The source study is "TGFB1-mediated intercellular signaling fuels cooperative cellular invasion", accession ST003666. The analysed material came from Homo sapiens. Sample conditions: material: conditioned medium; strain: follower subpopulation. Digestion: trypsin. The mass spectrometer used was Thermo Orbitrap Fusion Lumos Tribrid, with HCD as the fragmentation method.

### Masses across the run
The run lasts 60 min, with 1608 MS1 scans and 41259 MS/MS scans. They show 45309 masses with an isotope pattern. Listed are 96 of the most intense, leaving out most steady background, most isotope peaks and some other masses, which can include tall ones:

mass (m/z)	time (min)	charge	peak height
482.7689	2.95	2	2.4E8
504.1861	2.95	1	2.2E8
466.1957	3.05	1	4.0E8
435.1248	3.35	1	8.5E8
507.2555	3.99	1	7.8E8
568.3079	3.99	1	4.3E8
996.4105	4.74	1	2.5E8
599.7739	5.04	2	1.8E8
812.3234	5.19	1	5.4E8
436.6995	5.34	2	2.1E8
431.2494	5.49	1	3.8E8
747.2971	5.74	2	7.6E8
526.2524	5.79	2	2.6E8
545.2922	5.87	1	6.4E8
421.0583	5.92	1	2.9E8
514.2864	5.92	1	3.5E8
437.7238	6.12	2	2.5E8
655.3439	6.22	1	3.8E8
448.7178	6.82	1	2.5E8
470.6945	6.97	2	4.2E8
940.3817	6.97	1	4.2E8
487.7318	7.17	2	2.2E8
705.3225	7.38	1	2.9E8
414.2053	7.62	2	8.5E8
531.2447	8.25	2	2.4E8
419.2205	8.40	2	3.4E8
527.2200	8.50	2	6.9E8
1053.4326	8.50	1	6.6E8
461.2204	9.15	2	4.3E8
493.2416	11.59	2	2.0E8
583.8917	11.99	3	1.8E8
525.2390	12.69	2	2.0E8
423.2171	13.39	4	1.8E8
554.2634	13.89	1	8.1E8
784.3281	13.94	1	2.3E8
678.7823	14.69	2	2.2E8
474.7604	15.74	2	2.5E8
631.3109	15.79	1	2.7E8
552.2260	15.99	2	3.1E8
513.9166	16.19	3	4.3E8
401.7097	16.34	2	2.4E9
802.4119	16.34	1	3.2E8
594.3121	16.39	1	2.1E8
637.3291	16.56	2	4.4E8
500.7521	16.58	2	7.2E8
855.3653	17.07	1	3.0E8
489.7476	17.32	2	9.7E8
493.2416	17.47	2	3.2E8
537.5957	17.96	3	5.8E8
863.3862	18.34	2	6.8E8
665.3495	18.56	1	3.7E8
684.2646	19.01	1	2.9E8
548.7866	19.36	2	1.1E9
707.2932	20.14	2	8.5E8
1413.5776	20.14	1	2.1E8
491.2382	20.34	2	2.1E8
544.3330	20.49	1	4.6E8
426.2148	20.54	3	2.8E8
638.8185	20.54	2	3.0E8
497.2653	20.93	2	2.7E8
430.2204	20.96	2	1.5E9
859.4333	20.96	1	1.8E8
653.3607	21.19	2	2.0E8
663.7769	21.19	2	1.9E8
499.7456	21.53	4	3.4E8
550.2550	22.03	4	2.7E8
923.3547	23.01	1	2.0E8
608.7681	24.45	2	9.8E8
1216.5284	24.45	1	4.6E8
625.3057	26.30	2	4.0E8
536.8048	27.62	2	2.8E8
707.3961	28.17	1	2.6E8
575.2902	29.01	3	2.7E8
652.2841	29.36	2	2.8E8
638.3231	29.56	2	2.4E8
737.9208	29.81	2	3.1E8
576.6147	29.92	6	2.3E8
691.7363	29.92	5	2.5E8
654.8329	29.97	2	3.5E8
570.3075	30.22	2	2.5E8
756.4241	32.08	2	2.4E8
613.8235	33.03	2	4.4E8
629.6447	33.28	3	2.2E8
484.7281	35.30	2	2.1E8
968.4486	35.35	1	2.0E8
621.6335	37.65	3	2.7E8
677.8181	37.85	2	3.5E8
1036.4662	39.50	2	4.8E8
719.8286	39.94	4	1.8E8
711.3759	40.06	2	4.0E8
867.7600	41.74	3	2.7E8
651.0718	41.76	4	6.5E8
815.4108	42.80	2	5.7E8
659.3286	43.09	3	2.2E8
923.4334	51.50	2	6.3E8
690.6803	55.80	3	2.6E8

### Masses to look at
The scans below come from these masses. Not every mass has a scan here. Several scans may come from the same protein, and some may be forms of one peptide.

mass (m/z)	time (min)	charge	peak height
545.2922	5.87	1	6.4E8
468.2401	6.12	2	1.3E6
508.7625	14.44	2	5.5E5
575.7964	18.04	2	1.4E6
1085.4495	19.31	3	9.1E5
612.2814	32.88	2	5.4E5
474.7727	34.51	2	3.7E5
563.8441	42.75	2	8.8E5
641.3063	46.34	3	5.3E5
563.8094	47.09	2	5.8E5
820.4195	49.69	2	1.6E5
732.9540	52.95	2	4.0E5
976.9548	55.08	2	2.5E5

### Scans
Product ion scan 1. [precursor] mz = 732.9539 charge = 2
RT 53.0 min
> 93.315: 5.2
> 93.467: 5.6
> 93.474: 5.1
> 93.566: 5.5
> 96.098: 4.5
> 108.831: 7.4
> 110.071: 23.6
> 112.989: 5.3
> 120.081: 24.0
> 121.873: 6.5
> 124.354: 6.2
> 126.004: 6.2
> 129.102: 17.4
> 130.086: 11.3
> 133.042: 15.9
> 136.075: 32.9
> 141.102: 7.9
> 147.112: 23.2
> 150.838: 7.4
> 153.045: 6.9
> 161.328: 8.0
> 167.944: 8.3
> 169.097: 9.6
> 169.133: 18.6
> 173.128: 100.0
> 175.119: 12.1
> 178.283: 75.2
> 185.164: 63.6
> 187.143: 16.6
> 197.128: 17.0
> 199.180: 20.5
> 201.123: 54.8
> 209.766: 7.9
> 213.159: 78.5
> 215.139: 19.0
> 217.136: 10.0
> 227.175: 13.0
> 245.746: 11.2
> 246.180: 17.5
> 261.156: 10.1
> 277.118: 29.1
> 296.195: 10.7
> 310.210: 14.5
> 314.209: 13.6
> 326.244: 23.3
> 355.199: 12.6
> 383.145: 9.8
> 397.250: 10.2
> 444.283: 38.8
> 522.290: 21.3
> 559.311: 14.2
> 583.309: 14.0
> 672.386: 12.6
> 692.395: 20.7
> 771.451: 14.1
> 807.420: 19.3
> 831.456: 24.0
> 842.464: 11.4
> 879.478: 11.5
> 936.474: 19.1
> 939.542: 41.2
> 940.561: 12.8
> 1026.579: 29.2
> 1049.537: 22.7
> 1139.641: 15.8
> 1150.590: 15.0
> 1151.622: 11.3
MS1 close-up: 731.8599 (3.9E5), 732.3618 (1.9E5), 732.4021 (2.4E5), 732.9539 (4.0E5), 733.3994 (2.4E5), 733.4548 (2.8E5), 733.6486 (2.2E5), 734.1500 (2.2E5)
First choice: IVLLSPAVIDSPLK, probability 99%
From: Phospholipid transfer protein (PLTP, P55058)
Ions assigned: y1-H2O+ at 129.102; y1-NH3+ at 130.086; y1+ at 147.112; a2+ at 185.164; b2+ at 213.159; internal LLS-H2O at 296.195; internal LLS at 314.209; b3+ at 326.244; internal SPAV at 355.199; y4+ at 444.283; y5+ at 559.311; internal PAVIDS at 583.309; y6+ at 672.386; y7+ at 771.451; y9+ at 939.542; y10+ at 1026.579

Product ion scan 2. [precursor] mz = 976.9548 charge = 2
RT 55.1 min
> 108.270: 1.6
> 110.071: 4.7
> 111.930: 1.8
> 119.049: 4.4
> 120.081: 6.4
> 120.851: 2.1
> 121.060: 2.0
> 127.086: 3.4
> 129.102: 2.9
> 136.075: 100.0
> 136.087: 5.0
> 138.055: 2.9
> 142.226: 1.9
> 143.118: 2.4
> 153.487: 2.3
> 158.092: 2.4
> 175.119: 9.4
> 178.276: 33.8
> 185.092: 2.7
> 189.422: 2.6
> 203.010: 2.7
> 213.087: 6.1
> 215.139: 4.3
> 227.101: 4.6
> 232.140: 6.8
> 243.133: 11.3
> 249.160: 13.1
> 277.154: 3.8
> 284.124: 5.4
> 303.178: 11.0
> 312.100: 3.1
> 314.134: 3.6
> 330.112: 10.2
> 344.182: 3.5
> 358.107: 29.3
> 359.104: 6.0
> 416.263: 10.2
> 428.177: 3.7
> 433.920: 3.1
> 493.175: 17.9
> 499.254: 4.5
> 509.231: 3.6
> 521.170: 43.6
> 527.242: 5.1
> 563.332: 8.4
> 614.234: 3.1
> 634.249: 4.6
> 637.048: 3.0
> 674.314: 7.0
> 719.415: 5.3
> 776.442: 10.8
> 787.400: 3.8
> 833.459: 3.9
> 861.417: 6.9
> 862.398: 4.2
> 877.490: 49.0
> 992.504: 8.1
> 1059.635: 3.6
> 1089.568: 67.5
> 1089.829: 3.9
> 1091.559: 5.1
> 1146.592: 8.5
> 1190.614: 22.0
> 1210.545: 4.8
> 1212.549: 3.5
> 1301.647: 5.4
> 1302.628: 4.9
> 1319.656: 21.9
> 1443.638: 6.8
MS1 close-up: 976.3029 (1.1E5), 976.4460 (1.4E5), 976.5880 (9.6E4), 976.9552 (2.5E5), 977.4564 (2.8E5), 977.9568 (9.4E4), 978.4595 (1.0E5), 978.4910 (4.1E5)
First choice: C(pyrocam)DVYIETPDTGGVFIAGR, probability 70%
From: Galactocerebrosidase (GALC, P54803), if the peptide is right
Ions assigned: imm(F) at 120.081; imm(Y) at 136.075; y1-NH3+ at 158.092; y1+ at 175.119; internal PD-CO at 185.092; internal PD at 213.087; internal IE-CO at 215.139; y2+ at 232.140; internal IE at 243.133; internal YI-CO at 249.160; internal YI at 277.154; y3+ at 303.178; internal TPD at 314.134; a3+ at 330.112; internal IET at 344.182; b3+ at 358.107; y4+ at 416.263; internal PDTGG at 428.177; a4+ at 493.175; b4+ at 521.170; internal PDTGGV at 527.242; y5+ at 563.332; b5+ at 634.249; y7+ at 719.415; y8+ at 776.442; y9+ at 877.490; y10+ at 992.504; y11+ at 1089.568; y12+ at 1190.614; y13-H2O+ at 1301.647; y13-NH3+ at 1302.628; y13+ at 1319.656

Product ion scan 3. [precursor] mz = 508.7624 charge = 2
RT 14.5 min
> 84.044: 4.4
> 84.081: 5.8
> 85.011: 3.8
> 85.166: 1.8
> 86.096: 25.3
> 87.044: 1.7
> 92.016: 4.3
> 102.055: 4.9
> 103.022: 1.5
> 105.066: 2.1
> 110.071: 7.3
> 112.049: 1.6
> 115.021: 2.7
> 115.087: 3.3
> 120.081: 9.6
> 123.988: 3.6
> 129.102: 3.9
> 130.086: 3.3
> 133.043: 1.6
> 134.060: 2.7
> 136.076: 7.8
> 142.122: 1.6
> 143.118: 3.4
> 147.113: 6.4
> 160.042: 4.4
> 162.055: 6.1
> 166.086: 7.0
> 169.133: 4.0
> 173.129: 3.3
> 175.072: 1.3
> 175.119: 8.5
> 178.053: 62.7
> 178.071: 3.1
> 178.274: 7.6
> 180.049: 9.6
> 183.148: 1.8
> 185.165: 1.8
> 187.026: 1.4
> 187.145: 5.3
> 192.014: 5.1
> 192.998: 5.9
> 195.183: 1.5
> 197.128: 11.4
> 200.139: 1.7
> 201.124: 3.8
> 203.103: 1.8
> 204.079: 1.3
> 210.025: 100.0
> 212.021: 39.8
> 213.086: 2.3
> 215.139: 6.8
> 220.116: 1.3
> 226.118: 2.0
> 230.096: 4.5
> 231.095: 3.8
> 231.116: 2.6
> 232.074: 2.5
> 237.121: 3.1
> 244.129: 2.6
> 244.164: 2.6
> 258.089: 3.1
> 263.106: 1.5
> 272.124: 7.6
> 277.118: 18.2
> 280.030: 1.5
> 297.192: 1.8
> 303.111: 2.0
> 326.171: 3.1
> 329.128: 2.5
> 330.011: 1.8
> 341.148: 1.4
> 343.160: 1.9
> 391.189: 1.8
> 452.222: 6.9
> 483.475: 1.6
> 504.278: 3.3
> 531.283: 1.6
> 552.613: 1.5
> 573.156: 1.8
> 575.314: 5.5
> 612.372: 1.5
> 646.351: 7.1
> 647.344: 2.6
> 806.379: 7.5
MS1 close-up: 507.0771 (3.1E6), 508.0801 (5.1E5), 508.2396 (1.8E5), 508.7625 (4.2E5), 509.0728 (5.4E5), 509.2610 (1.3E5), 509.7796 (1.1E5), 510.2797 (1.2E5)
First choice: LPC(cam)AALTDR, probability 90%
From: Tumor necrosis factor receptor superfamily member 21 (TNFRSF21, O75509)
Ions assigned: imm(L/I) at 86.096; imm(C(cam)) at 133.043; y1+ at 175.119; a2+ at 183.148; y4-NH3++ at 244.129; y3+ at 391.189; y8++ at 452.222; y4+ at 504.278; y5+ at 575.314; y6+ at 646.351; y7+ at 806.379

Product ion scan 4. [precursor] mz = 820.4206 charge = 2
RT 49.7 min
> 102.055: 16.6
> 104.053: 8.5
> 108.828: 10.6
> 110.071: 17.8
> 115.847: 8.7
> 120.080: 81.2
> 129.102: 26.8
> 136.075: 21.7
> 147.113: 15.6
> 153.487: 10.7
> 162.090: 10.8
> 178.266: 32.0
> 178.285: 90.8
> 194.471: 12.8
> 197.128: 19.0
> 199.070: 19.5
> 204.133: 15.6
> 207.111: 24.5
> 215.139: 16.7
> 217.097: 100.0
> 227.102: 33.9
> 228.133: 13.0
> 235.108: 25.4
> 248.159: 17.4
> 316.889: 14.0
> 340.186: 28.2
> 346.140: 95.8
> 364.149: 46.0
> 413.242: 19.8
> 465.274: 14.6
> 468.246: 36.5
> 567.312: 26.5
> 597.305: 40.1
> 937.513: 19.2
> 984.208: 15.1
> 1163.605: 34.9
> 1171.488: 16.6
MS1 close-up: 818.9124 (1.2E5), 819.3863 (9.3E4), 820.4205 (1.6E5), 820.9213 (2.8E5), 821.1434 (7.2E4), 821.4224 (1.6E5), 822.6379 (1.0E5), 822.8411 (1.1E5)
First choice: FSEIPELQVWYTK, probability 99%
From: Galactocerebrosidase (GALC, P54803)
Ions assigned: imm(E) at 102.055; imm(F) at 120.080; y1-H2O+ at 129.102; imm(Y) at 136.075; y1+ at 147.113; a2+ at 207.111; b2-H2O+ at 217.097; internal PE at 227.102; internal QV at 228.133; b2+ at 235.108; y2+ at 248.159; internal EIP at 340.186; b3-H2O+ at 346.140; b3+ at 364.149; internal PELQ at 468.246; internal PELQV at 567.312; y4+ at 597.305; y7+ at 937.513; y9+ at 1163.605

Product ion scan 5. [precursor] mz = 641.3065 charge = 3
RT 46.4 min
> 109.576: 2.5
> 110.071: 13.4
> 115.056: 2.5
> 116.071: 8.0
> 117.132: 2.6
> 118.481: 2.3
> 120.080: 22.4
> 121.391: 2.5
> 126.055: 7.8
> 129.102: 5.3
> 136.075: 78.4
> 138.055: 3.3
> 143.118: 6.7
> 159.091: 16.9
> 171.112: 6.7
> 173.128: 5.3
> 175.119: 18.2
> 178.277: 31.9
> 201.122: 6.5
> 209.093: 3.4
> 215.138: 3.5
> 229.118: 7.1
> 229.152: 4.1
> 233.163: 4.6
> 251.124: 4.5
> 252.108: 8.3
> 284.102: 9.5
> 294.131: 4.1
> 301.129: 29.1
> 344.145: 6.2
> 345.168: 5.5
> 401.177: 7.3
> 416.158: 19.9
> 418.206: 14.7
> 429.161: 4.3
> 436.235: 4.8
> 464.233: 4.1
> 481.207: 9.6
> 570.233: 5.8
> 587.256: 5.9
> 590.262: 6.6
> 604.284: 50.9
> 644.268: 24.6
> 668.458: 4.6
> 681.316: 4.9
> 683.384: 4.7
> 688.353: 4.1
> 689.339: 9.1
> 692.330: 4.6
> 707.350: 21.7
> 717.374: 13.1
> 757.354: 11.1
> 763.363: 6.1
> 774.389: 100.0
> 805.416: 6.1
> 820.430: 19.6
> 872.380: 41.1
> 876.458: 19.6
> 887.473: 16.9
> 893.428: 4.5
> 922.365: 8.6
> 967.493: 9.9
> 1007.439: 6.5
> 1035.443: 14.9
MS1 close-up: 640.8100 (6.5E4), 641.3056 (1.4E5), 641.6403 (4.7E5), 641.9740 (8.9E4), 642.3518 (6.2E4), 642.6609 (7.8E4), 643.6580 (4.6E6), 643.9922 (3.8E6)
First choice: YHDLDIDYIGIWNER, probability 99%
From: Galactocerebrosidase (GALC, P54803)
Ions assigned: imm(H) at 110.071; imm(Y) at 136.075; internal IG-CO at 143.118; imm(W) at 159.091; internal IG at 171.112; y1+ at 175.119; internal DL-CO at 201.122; internal DL at 229.118; y4-NH3++ at 294.131; b2+ at 301.129; internal DLD at 344.145; y3-NH3+ at 401.177; b3+ at 416.158; y3+ at 418.206; internal HDLD at 481.207; y4-NH3+ at 587.256; y4+ at 604.284; b5+ at 644.268; y5+ at 717.374; b6+ at 757.354; y6+ at 774.389; b7+ at 872.380; y7+ at 887.473; b8+ at 1035.443

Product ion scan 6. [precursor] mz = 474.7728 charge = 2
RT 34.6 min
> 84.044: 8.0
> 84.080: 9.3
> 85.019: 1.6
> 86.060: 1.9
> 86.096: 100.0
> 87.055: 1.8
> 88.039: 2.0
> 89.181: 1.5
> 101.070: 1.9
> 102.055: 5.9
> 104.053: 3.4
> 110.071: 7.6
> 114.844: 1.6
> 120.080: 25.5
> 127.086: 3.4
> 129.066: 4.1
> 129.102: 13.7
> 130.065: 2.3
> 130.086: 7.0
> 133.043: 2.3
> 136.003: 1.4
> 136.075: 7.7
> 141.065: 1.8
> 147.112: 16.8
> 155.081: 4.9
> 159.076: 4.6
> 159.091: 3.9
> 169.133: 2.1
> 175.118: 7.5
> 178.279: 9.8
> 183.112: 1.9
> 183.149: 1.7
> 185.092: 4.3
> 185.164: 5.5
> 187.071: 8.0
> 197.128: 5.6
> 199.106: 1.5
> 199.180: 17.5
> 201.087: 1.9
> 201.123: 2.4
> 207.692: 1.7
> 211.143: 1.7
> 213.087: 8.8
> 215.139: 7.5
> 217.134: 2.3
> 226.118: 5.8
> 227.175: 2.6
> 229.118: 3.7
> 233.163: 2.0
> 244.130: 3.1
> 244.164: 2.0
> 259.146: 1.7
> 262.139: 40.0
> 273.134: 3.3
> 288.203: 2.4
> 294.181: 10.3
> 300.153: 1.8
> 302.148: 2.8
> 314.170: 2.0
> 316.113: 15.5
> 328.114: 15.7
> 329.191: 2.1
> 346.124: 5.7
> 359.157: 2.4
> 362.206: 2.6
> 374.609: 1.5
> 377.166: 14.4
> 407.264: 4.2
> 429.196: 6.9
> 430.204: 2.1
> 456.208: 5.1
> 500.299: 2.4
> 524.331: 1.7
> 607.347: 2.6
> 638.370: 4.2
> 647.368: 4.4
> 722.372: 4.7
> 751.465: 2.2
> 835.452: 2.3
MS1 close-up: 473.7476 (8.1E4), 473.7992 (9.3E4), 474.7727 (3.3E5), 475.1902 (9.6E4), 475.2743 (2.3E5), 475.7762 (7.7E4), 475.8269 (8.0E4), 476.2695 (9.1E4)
First choice: LLDAELFK, probability 80%
From: Galactocerebrosidase (GALC, P54803), if the peptide is right
Ions assigned: imm(E-H2O) at 84.044; imm(K-NH3) at 84.080; imm(L/I) at 86.096; imm(D) at 88.039; imm(E) at 102.055; imm(F) at 120.080; y1-H2O+ at 129.102; y1-NH3+ at 130.086; y1+ at 147.112; a2+ at 199.180; b2+ at 227.175; y2+ at 294.181; internal LDA at 300.153; internal AEL at 314.170; internal DAE at 316.113; y3+ at 407.264; internal LDAE at 429.196; y5+ at 607.347; y6+ at 722.372; y7+ at 835.452

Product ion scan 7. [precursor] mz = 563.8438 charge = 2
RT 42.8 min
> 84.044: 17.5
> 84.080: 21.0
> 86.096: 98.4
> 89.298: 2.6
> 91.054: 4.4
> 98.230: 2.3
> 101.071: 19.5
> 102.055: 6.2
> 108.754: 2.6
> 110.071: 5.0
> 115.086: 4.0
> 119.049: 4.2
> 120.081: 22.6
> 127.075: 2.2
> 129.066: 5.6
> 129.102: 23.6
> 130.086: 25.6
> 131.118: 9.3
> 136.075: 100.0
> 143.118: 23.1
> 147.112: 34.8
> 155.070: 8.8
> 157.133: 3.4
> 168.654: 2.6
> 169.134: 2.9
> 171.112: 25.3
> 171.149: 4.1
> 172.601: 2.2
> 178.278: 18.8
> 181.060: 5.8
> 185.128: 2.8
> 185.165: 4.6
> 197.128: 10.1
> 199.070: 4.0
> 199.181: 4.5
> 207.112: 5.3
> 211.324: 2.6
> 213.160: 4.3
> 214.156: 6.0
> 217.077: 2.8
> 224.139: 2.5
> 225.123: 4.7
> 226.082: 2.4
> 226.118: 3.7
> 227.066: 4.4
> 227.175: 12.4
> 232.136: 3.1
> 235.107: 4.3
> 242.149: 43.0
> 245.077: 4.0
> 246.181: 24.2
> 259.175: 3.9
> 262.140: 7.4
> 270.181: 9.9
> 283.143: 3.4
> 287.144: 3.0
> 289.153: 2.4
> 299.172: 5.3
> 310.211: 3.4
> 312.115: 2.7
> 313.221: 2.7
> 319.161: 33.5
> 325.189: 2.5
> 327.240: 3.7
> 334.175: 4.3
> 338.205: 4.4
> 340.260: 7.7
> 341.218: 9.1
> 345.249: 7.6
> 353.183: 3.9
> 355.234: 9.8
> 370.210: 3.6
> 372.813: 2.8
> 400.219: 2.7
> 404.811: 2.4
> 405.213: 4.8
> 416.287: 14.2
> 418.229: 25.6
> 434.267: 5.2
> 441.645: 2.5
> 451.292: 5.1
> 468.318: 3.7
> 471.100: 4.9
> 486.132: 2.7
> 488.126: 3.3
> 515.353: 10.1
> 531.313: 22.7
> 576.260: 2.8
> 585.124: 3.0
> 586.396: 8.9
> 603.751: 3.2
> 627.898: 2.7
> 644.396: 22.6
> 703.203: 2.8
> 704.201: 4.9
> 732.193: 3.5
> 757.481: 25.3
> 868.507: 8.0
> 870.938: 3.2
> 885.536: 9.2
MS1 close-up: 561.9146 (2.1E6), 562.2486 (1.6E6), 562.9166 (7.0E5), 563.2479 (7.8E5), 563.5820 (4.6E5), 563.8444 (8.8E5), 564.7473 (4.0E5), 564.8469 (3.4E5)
First choice: GALQLLLVGDK, probability 99%
From: Phospholipid transfer protein (PLTP, P55058)
Ions assigned: imm(Q-NH3) at 84.044; imm(K-NH3) at 84.080; imm(L/I) at 86.096; a2+ at 101.071; b2+ at 129.066; y1-H2O+ at 129.102; y1-NH3+ at 130.086; y1+ at 147.112; internal AL-CO at 157.133; internal AL at 185.128; internal LV-CO at 185.165; internal LL-CO at 199.181; internal LV at 213.160; a3+ at 214.156; b3-H2O+ at 224.139; internal LL at 227.175; b3+ at 242.149; y2+ at 262.140; internal LVG at 270.181; y3+ at 319.161; internal LLL at 340.260; b4-NH3+ at 353.183; internal LQL at 355.234; b4+ at 370.210; y4-H2O+ at 400.219; y4+ at 418.229; y8-H2O++ at 434.267; internal LQLL at 468.318; y5+ at 531.313; y6+ at 644.396; y7+ at 757.481; y8-NH3+ at 868.507; y8+ at 885.536

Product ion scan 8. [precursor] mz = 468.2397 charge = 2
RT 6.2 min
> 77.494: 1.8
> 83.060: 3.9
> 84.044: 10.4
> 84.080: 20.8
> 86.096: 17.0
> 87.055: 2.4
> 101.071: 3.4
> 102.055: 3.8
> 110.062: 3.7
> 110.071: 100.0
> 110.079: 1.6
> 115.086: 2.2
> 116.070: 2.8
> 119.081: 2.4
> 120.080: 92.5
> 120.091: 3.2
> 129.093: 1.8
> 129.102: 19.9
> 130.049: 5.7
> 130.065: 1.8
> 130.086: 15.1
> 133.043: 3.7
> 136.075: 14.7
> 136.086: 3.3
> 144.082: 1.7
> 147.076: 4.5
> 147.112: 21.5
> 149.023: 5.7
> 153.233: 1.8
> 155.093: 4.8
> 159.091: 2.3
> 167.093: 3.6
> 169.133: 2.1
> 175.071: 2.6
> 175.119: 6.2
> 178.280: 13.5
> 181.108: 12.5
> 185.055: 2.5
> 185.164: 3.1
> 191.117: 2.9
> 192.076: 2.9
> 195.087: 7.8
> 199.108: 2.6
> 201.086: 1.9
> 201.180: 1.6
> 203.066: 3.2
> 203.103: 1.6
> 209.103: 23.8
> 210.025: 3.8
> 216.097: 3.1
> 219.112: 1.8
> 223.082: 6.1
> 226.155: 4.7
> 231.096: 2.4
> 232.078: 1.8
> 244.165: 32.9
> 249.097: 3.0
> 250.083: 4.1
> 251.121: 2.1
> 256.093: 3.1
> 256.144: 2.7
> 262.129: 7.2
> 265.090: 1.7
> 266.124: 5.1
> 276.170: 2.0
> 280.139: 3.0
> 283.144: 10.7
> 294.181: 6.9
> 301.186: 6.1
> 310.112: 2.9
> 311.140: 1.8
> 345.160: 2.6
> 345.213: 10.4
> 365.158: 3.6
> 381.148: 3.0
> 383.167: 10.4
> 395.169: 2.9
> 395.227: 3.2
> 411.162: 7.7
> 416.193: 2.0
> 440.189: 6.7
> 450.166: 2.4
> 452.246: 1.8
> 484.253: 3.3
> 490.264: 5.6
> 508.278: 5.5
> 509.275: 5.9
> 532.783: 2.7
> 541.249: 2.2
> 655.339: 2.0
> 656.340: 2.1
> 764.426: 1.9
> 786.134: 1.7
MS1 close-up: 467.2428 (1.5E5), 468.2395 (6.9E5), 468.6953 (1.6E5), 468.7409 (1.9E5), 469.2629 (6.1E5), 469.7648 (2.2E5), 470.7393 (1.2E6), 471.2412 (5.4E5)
First choice: HAAFGGTFK, probability 99%
From: Phospholipid transfer protein (PLTP, P55058)
Ions assigned: imm(K-NH3) at 84.080; imm(H) at 110.071; imm(F) at 120.080; y1-H2O+ at 129.102; y1-NH3+ at 130.086; y1+ at 147.112; a2+ at 181.108; internal AF-CO at 191.117; b2+ at 209.103; internal GGT at 216.097; internal AF at 219.112; b3-H2O+ at 262.129; y2-H2O+ at 276.170; b3+ at 280.139; y2+ at 294.181; y3+ at 395.227; y4+ at 452.246; y5+ at 509.275; b6+ at 541.249; y6+ at 656.340

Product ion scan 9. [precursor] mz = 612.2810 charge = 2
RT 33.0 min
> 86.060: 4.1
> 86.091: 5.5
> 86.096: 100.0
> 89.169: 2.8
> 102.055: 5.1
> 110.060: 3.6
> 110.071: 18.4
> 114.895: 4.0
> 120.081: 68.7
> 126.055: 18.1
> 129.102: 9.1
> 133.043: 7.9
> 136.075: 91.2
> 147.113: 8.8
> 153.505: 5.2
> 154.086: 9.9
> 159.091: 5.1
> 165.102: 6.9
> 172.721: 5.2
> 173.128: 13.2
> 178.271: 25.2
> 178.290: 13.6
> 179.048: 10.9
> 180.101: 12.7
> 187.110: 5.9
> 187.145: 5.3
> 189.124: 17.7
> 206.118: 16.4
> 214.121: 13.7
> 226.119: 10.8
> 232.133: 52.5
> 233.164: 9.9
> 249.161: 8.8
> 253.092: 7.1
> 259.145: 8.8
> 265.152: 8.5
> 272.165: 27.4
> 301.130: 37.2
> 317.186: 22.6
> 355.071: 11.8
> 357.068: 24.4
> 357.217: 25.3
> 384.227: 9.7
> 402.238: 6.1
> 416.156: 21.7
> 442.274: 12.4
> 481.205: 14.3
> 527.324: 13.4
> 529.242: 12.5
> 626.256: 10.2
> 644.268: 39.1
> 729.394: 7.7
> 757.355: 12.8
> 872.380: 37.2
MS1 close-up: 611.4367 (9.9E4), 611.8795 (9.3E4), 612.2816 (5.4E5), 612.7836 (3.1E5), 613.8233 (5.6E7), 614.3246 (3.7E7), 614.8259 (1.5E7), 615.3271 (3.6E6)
Against scan 5, this peptide measures about 698.35 Da lighter. Recurring here: scan 5's b2+, b3+, b5+, b6+ and b7+. Moved by the same mass: scan 5's y7+ to 189.124 (y2+ here).
First choice: YHDLDIDYIG, probability 99%
From: Galactocerebrosidase (GALC, P54803)
Ions assigned: imm(L/I) at 86.096; imm(H) at 110.071; imm(Y) at 136.075; y2+ at 189.124; internal HD at 253.092; b2+ at 301.130; b3+ at 416.156; internal HDLD at 481.205; b4+ at 529.242; b5-H2O+ at 626.256; b5+ at 644.268; b6+ at 757.355; b7+ at 872.380

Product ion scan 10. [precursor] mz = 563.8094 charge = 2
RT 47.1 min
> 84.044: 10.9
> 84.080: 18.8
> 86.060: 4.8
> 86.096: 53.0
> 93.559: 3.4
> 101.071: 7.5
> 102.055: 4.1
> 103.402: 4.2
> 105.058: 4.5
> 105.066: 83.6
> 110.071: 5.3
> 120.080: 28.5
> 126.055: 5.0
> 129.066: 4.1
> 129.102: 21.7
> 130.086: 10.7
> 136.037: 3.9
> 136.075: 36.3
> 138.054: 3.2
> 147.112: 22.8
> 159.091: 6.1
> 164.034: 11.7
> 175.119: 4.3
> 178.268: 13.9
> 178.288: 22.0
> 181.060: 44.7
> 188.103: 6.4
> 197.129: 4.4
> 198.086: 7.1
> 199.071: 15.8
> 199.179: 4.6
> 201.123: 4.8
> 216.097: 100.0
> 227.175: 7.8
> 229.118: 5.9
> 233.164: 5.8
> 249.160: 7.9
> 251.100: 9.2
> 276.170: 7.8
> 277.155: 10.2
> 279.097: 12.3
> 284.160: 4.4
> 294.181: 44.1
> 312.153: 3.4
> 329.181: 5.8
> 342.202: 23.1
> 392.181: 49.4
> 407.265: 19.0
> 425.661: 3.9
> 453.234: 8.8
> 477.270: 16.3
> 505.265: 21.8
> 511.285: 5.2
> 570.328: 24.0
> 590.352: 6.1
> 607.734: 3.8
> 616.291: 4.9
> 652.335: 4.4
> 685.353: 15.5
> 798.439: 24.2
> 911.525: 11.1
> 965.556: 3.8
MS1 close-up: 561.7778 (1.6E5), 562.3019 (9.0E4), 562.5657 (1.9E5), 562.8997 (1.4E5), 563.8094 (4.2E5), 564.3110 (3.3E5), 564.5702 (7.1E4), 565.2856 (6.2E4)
First choice: SQILDYLFK, probability 99%
From: Galactocerebrosidase (GALC, P54803)
Ions assigned: imm(Q-NH3) at 84.044; imm(K-NH3) at 84.080; imm(L/I) at 86.096; imm(Q) at 101.071; imm(F) at 120.080; y1-H2O+ at 129.102; y1-NH3+ at 130.086; imm(Y) at 136.075; y1+ at 147.112; a2+ at 188.103; b2-H2O+ at 198.086; b2-NH3+ at 199.071; internal IL-CO at 199.179; internal LD-CO at 201.123; b2+ at 216.097; internal IL at 227.175; internal LD at 229.118; internal DY-CO at 251.100; y2-H2O+ at 276.170; y2-NH3+ at 277.155; internal DY at 279.097; y2+ at 294.181; b3-NH3+ at 312.153; b3+ at 329.181; internal ILD at 342.202; internal LDY at 392.181; y3+ at 407.265; internal ILDY at 505.265; y8-H2O++ at 511.285; y4+ at 570.328; y5+ at 685.353; y6+ at 798.439; y7+ at 911.525

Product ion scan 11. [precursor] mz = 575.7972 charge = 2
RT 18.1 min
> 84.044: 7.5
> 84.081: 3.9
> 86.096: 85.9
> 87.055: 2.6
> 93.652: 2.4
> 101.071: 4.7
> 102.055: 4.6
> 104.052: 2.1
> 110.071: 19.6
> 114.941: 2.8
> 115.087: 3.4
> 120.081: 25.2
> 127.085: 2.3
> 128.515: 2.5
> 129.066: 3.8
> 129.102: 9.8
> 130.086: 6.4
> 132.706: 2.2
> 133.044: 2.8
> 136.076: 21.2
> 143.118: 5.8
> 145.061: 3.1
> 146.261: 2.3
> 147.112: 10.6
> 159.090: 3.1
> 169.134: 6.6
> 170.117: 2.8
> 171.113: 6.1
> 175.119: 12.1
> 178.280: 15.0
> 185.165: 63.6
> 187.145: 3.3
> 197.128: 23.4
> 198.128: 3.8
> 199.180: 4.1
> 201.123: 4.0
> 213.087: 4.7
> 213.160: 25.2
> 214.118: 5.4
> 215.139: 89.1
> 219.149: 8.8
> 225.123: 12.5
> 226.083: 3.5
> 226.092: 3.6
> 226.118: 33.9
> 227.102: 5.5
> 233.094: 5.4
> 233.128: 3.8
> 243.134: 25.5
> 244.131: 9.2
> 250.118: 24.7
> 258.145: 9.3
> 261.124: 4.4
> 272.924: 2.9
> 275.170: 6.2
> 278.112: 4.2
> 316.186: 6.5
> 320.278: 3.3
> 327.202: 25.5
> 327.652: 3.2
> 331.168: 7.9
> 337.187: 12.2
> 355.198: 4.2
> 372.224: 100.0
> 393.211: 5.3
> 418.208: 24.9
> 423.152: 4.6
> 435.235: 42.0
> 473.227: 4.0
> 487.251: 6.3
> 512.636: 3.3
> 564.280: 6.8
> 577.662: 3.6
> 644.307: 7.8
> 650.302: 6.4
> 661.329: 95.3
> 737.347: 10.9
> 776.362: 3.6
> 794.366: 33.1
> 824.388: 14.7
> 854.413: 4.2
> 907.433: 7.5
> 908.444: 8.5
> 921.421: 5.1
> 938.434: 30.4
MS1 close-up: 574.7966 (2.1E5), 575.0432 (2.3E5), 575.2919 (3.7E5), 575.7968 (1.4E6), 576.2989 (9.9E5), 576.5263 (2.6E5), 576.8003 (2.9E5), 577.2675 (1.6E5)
First choice: LVNYPEPYR, probability 99%
From: Galactocerebrosidase (GALC, P54803)
Ions assigned: imm(E-H2O) at 84.044; imm(L/I) at 86.096; imm(N) at 87.055; imm(E) at 102.055; imm(Y) at 136.076; y1+ at 175.119; a2+ at 185.165; b2+ at 213.160; internal VN at 214.118; internal PE at 227.102; internal YP-CO at 233.128; internal NY-CO at 250.118; internal YP at 261.124; internal NY at 278.112; b3+ at 327.202; y5++ at 331.168; y3-NH3+ at 418.208; y3+ at 435.235; y4+ at 564.280; y5-NH3+ at 644.307; y5+ at 661.329; y6+ at 824.388; y7+ at 938.434

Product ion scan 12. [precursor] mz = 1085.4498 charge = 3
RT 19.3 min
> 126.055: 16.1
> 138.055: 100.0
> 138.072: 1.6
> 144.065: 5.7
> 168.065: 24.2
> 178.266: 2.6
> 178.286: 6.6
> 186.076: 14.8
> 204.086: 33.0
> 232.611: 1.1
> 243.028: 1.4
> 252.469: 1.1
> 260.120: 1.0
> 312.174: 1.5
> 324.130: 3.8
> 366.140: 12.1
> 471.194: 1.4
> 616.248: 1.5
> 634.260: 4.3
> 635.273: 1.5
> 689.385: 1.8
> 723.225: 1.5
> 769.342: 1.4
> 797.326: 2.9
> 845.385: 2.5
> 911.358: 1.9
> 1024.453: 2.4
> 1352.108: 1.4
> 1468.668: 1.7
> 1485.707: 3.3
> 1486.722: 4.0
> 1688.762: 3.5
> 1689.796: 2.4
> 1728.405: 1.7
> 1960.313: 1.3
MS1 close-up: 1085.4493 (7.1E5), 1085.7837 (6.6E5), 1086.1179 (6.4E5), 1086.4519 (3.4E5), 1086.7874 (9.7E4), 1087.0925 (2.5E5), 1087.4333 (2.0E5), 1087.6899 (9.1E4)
First choice: EGHFYYNISEVK plus an N-glycan near 1769 Da; its composition is open, probability 90%
From: Phospholipid transfer protein (PLTP, P55058)
Ions assigned: ox HexNAc fragment at 138.055; ox HexNAc fragment at 144.065; ox HexNAc-2H2O at 168.065; ox HexNAc-H2O at 186.076; ox HexNAc at 204.086; b3+ at 324.130; ox HexHexNAc at 366.140; b4+ at 471.194; b5-H2O+ at 616.248; b5+ at 634.260; y6+ at 689.385; b6+ at 797.326; b7+ at 911.358; b8+ at 1024.453; Y0+ at 1485.707; Y0+ M+1 at 1486.722; Y1+ at 1688.762

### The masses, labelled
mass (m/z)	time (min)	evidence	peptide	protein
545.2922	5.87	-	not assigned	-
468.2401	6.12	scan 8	HAAFGGTFK	PLTP
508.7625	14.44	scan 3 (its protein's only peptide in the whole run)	LPC(cam)AALTDR	TNFRSF21 (rests on one peptide)
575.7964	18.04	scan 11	LVNYPEPYR	GALC
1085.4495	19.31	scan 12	EGHFYYNISEVK, glycosylated (about 1769 Da of glycan, composition uncertain)	PLTP
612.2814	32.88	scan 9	YHDLDIDYIG	GALC
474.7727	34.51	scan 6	LLDAELFK (uncertain)	GALC, if the peptide is right
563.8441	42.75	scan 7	GALQLLLVGDK	PLTP
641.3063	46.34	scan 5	YHDLDIDYIGIWNER	GALC
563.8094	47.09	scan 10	SQILDYLFK	GALC
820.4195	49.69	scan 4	FSEIPELQVWYTK	GALC
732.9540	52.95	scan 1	IVLLSPAVIDSPLK	PLTP
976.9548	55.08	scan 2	C(pyrocam)DVYIETPDTGGVFIAGR (uncertain)	GALC, if the peptide is right

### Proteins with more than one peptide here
- Scans 1, 7, 8 and 12: 4 peptides of Phospholipid transfer protein (PLTP, P55058). These scans cover residues 58-69, 154-162, 284-294 and 311-324 of its 493 residues.
- Scans 4, 5, 9, 10 and 11: 5 peptides of Galactocerebrosidase (GALC, P54803). These scans cover residues 71-88, 185-199 and 417-429 of its 685 residues. Scans 2 and 6 may belong here too.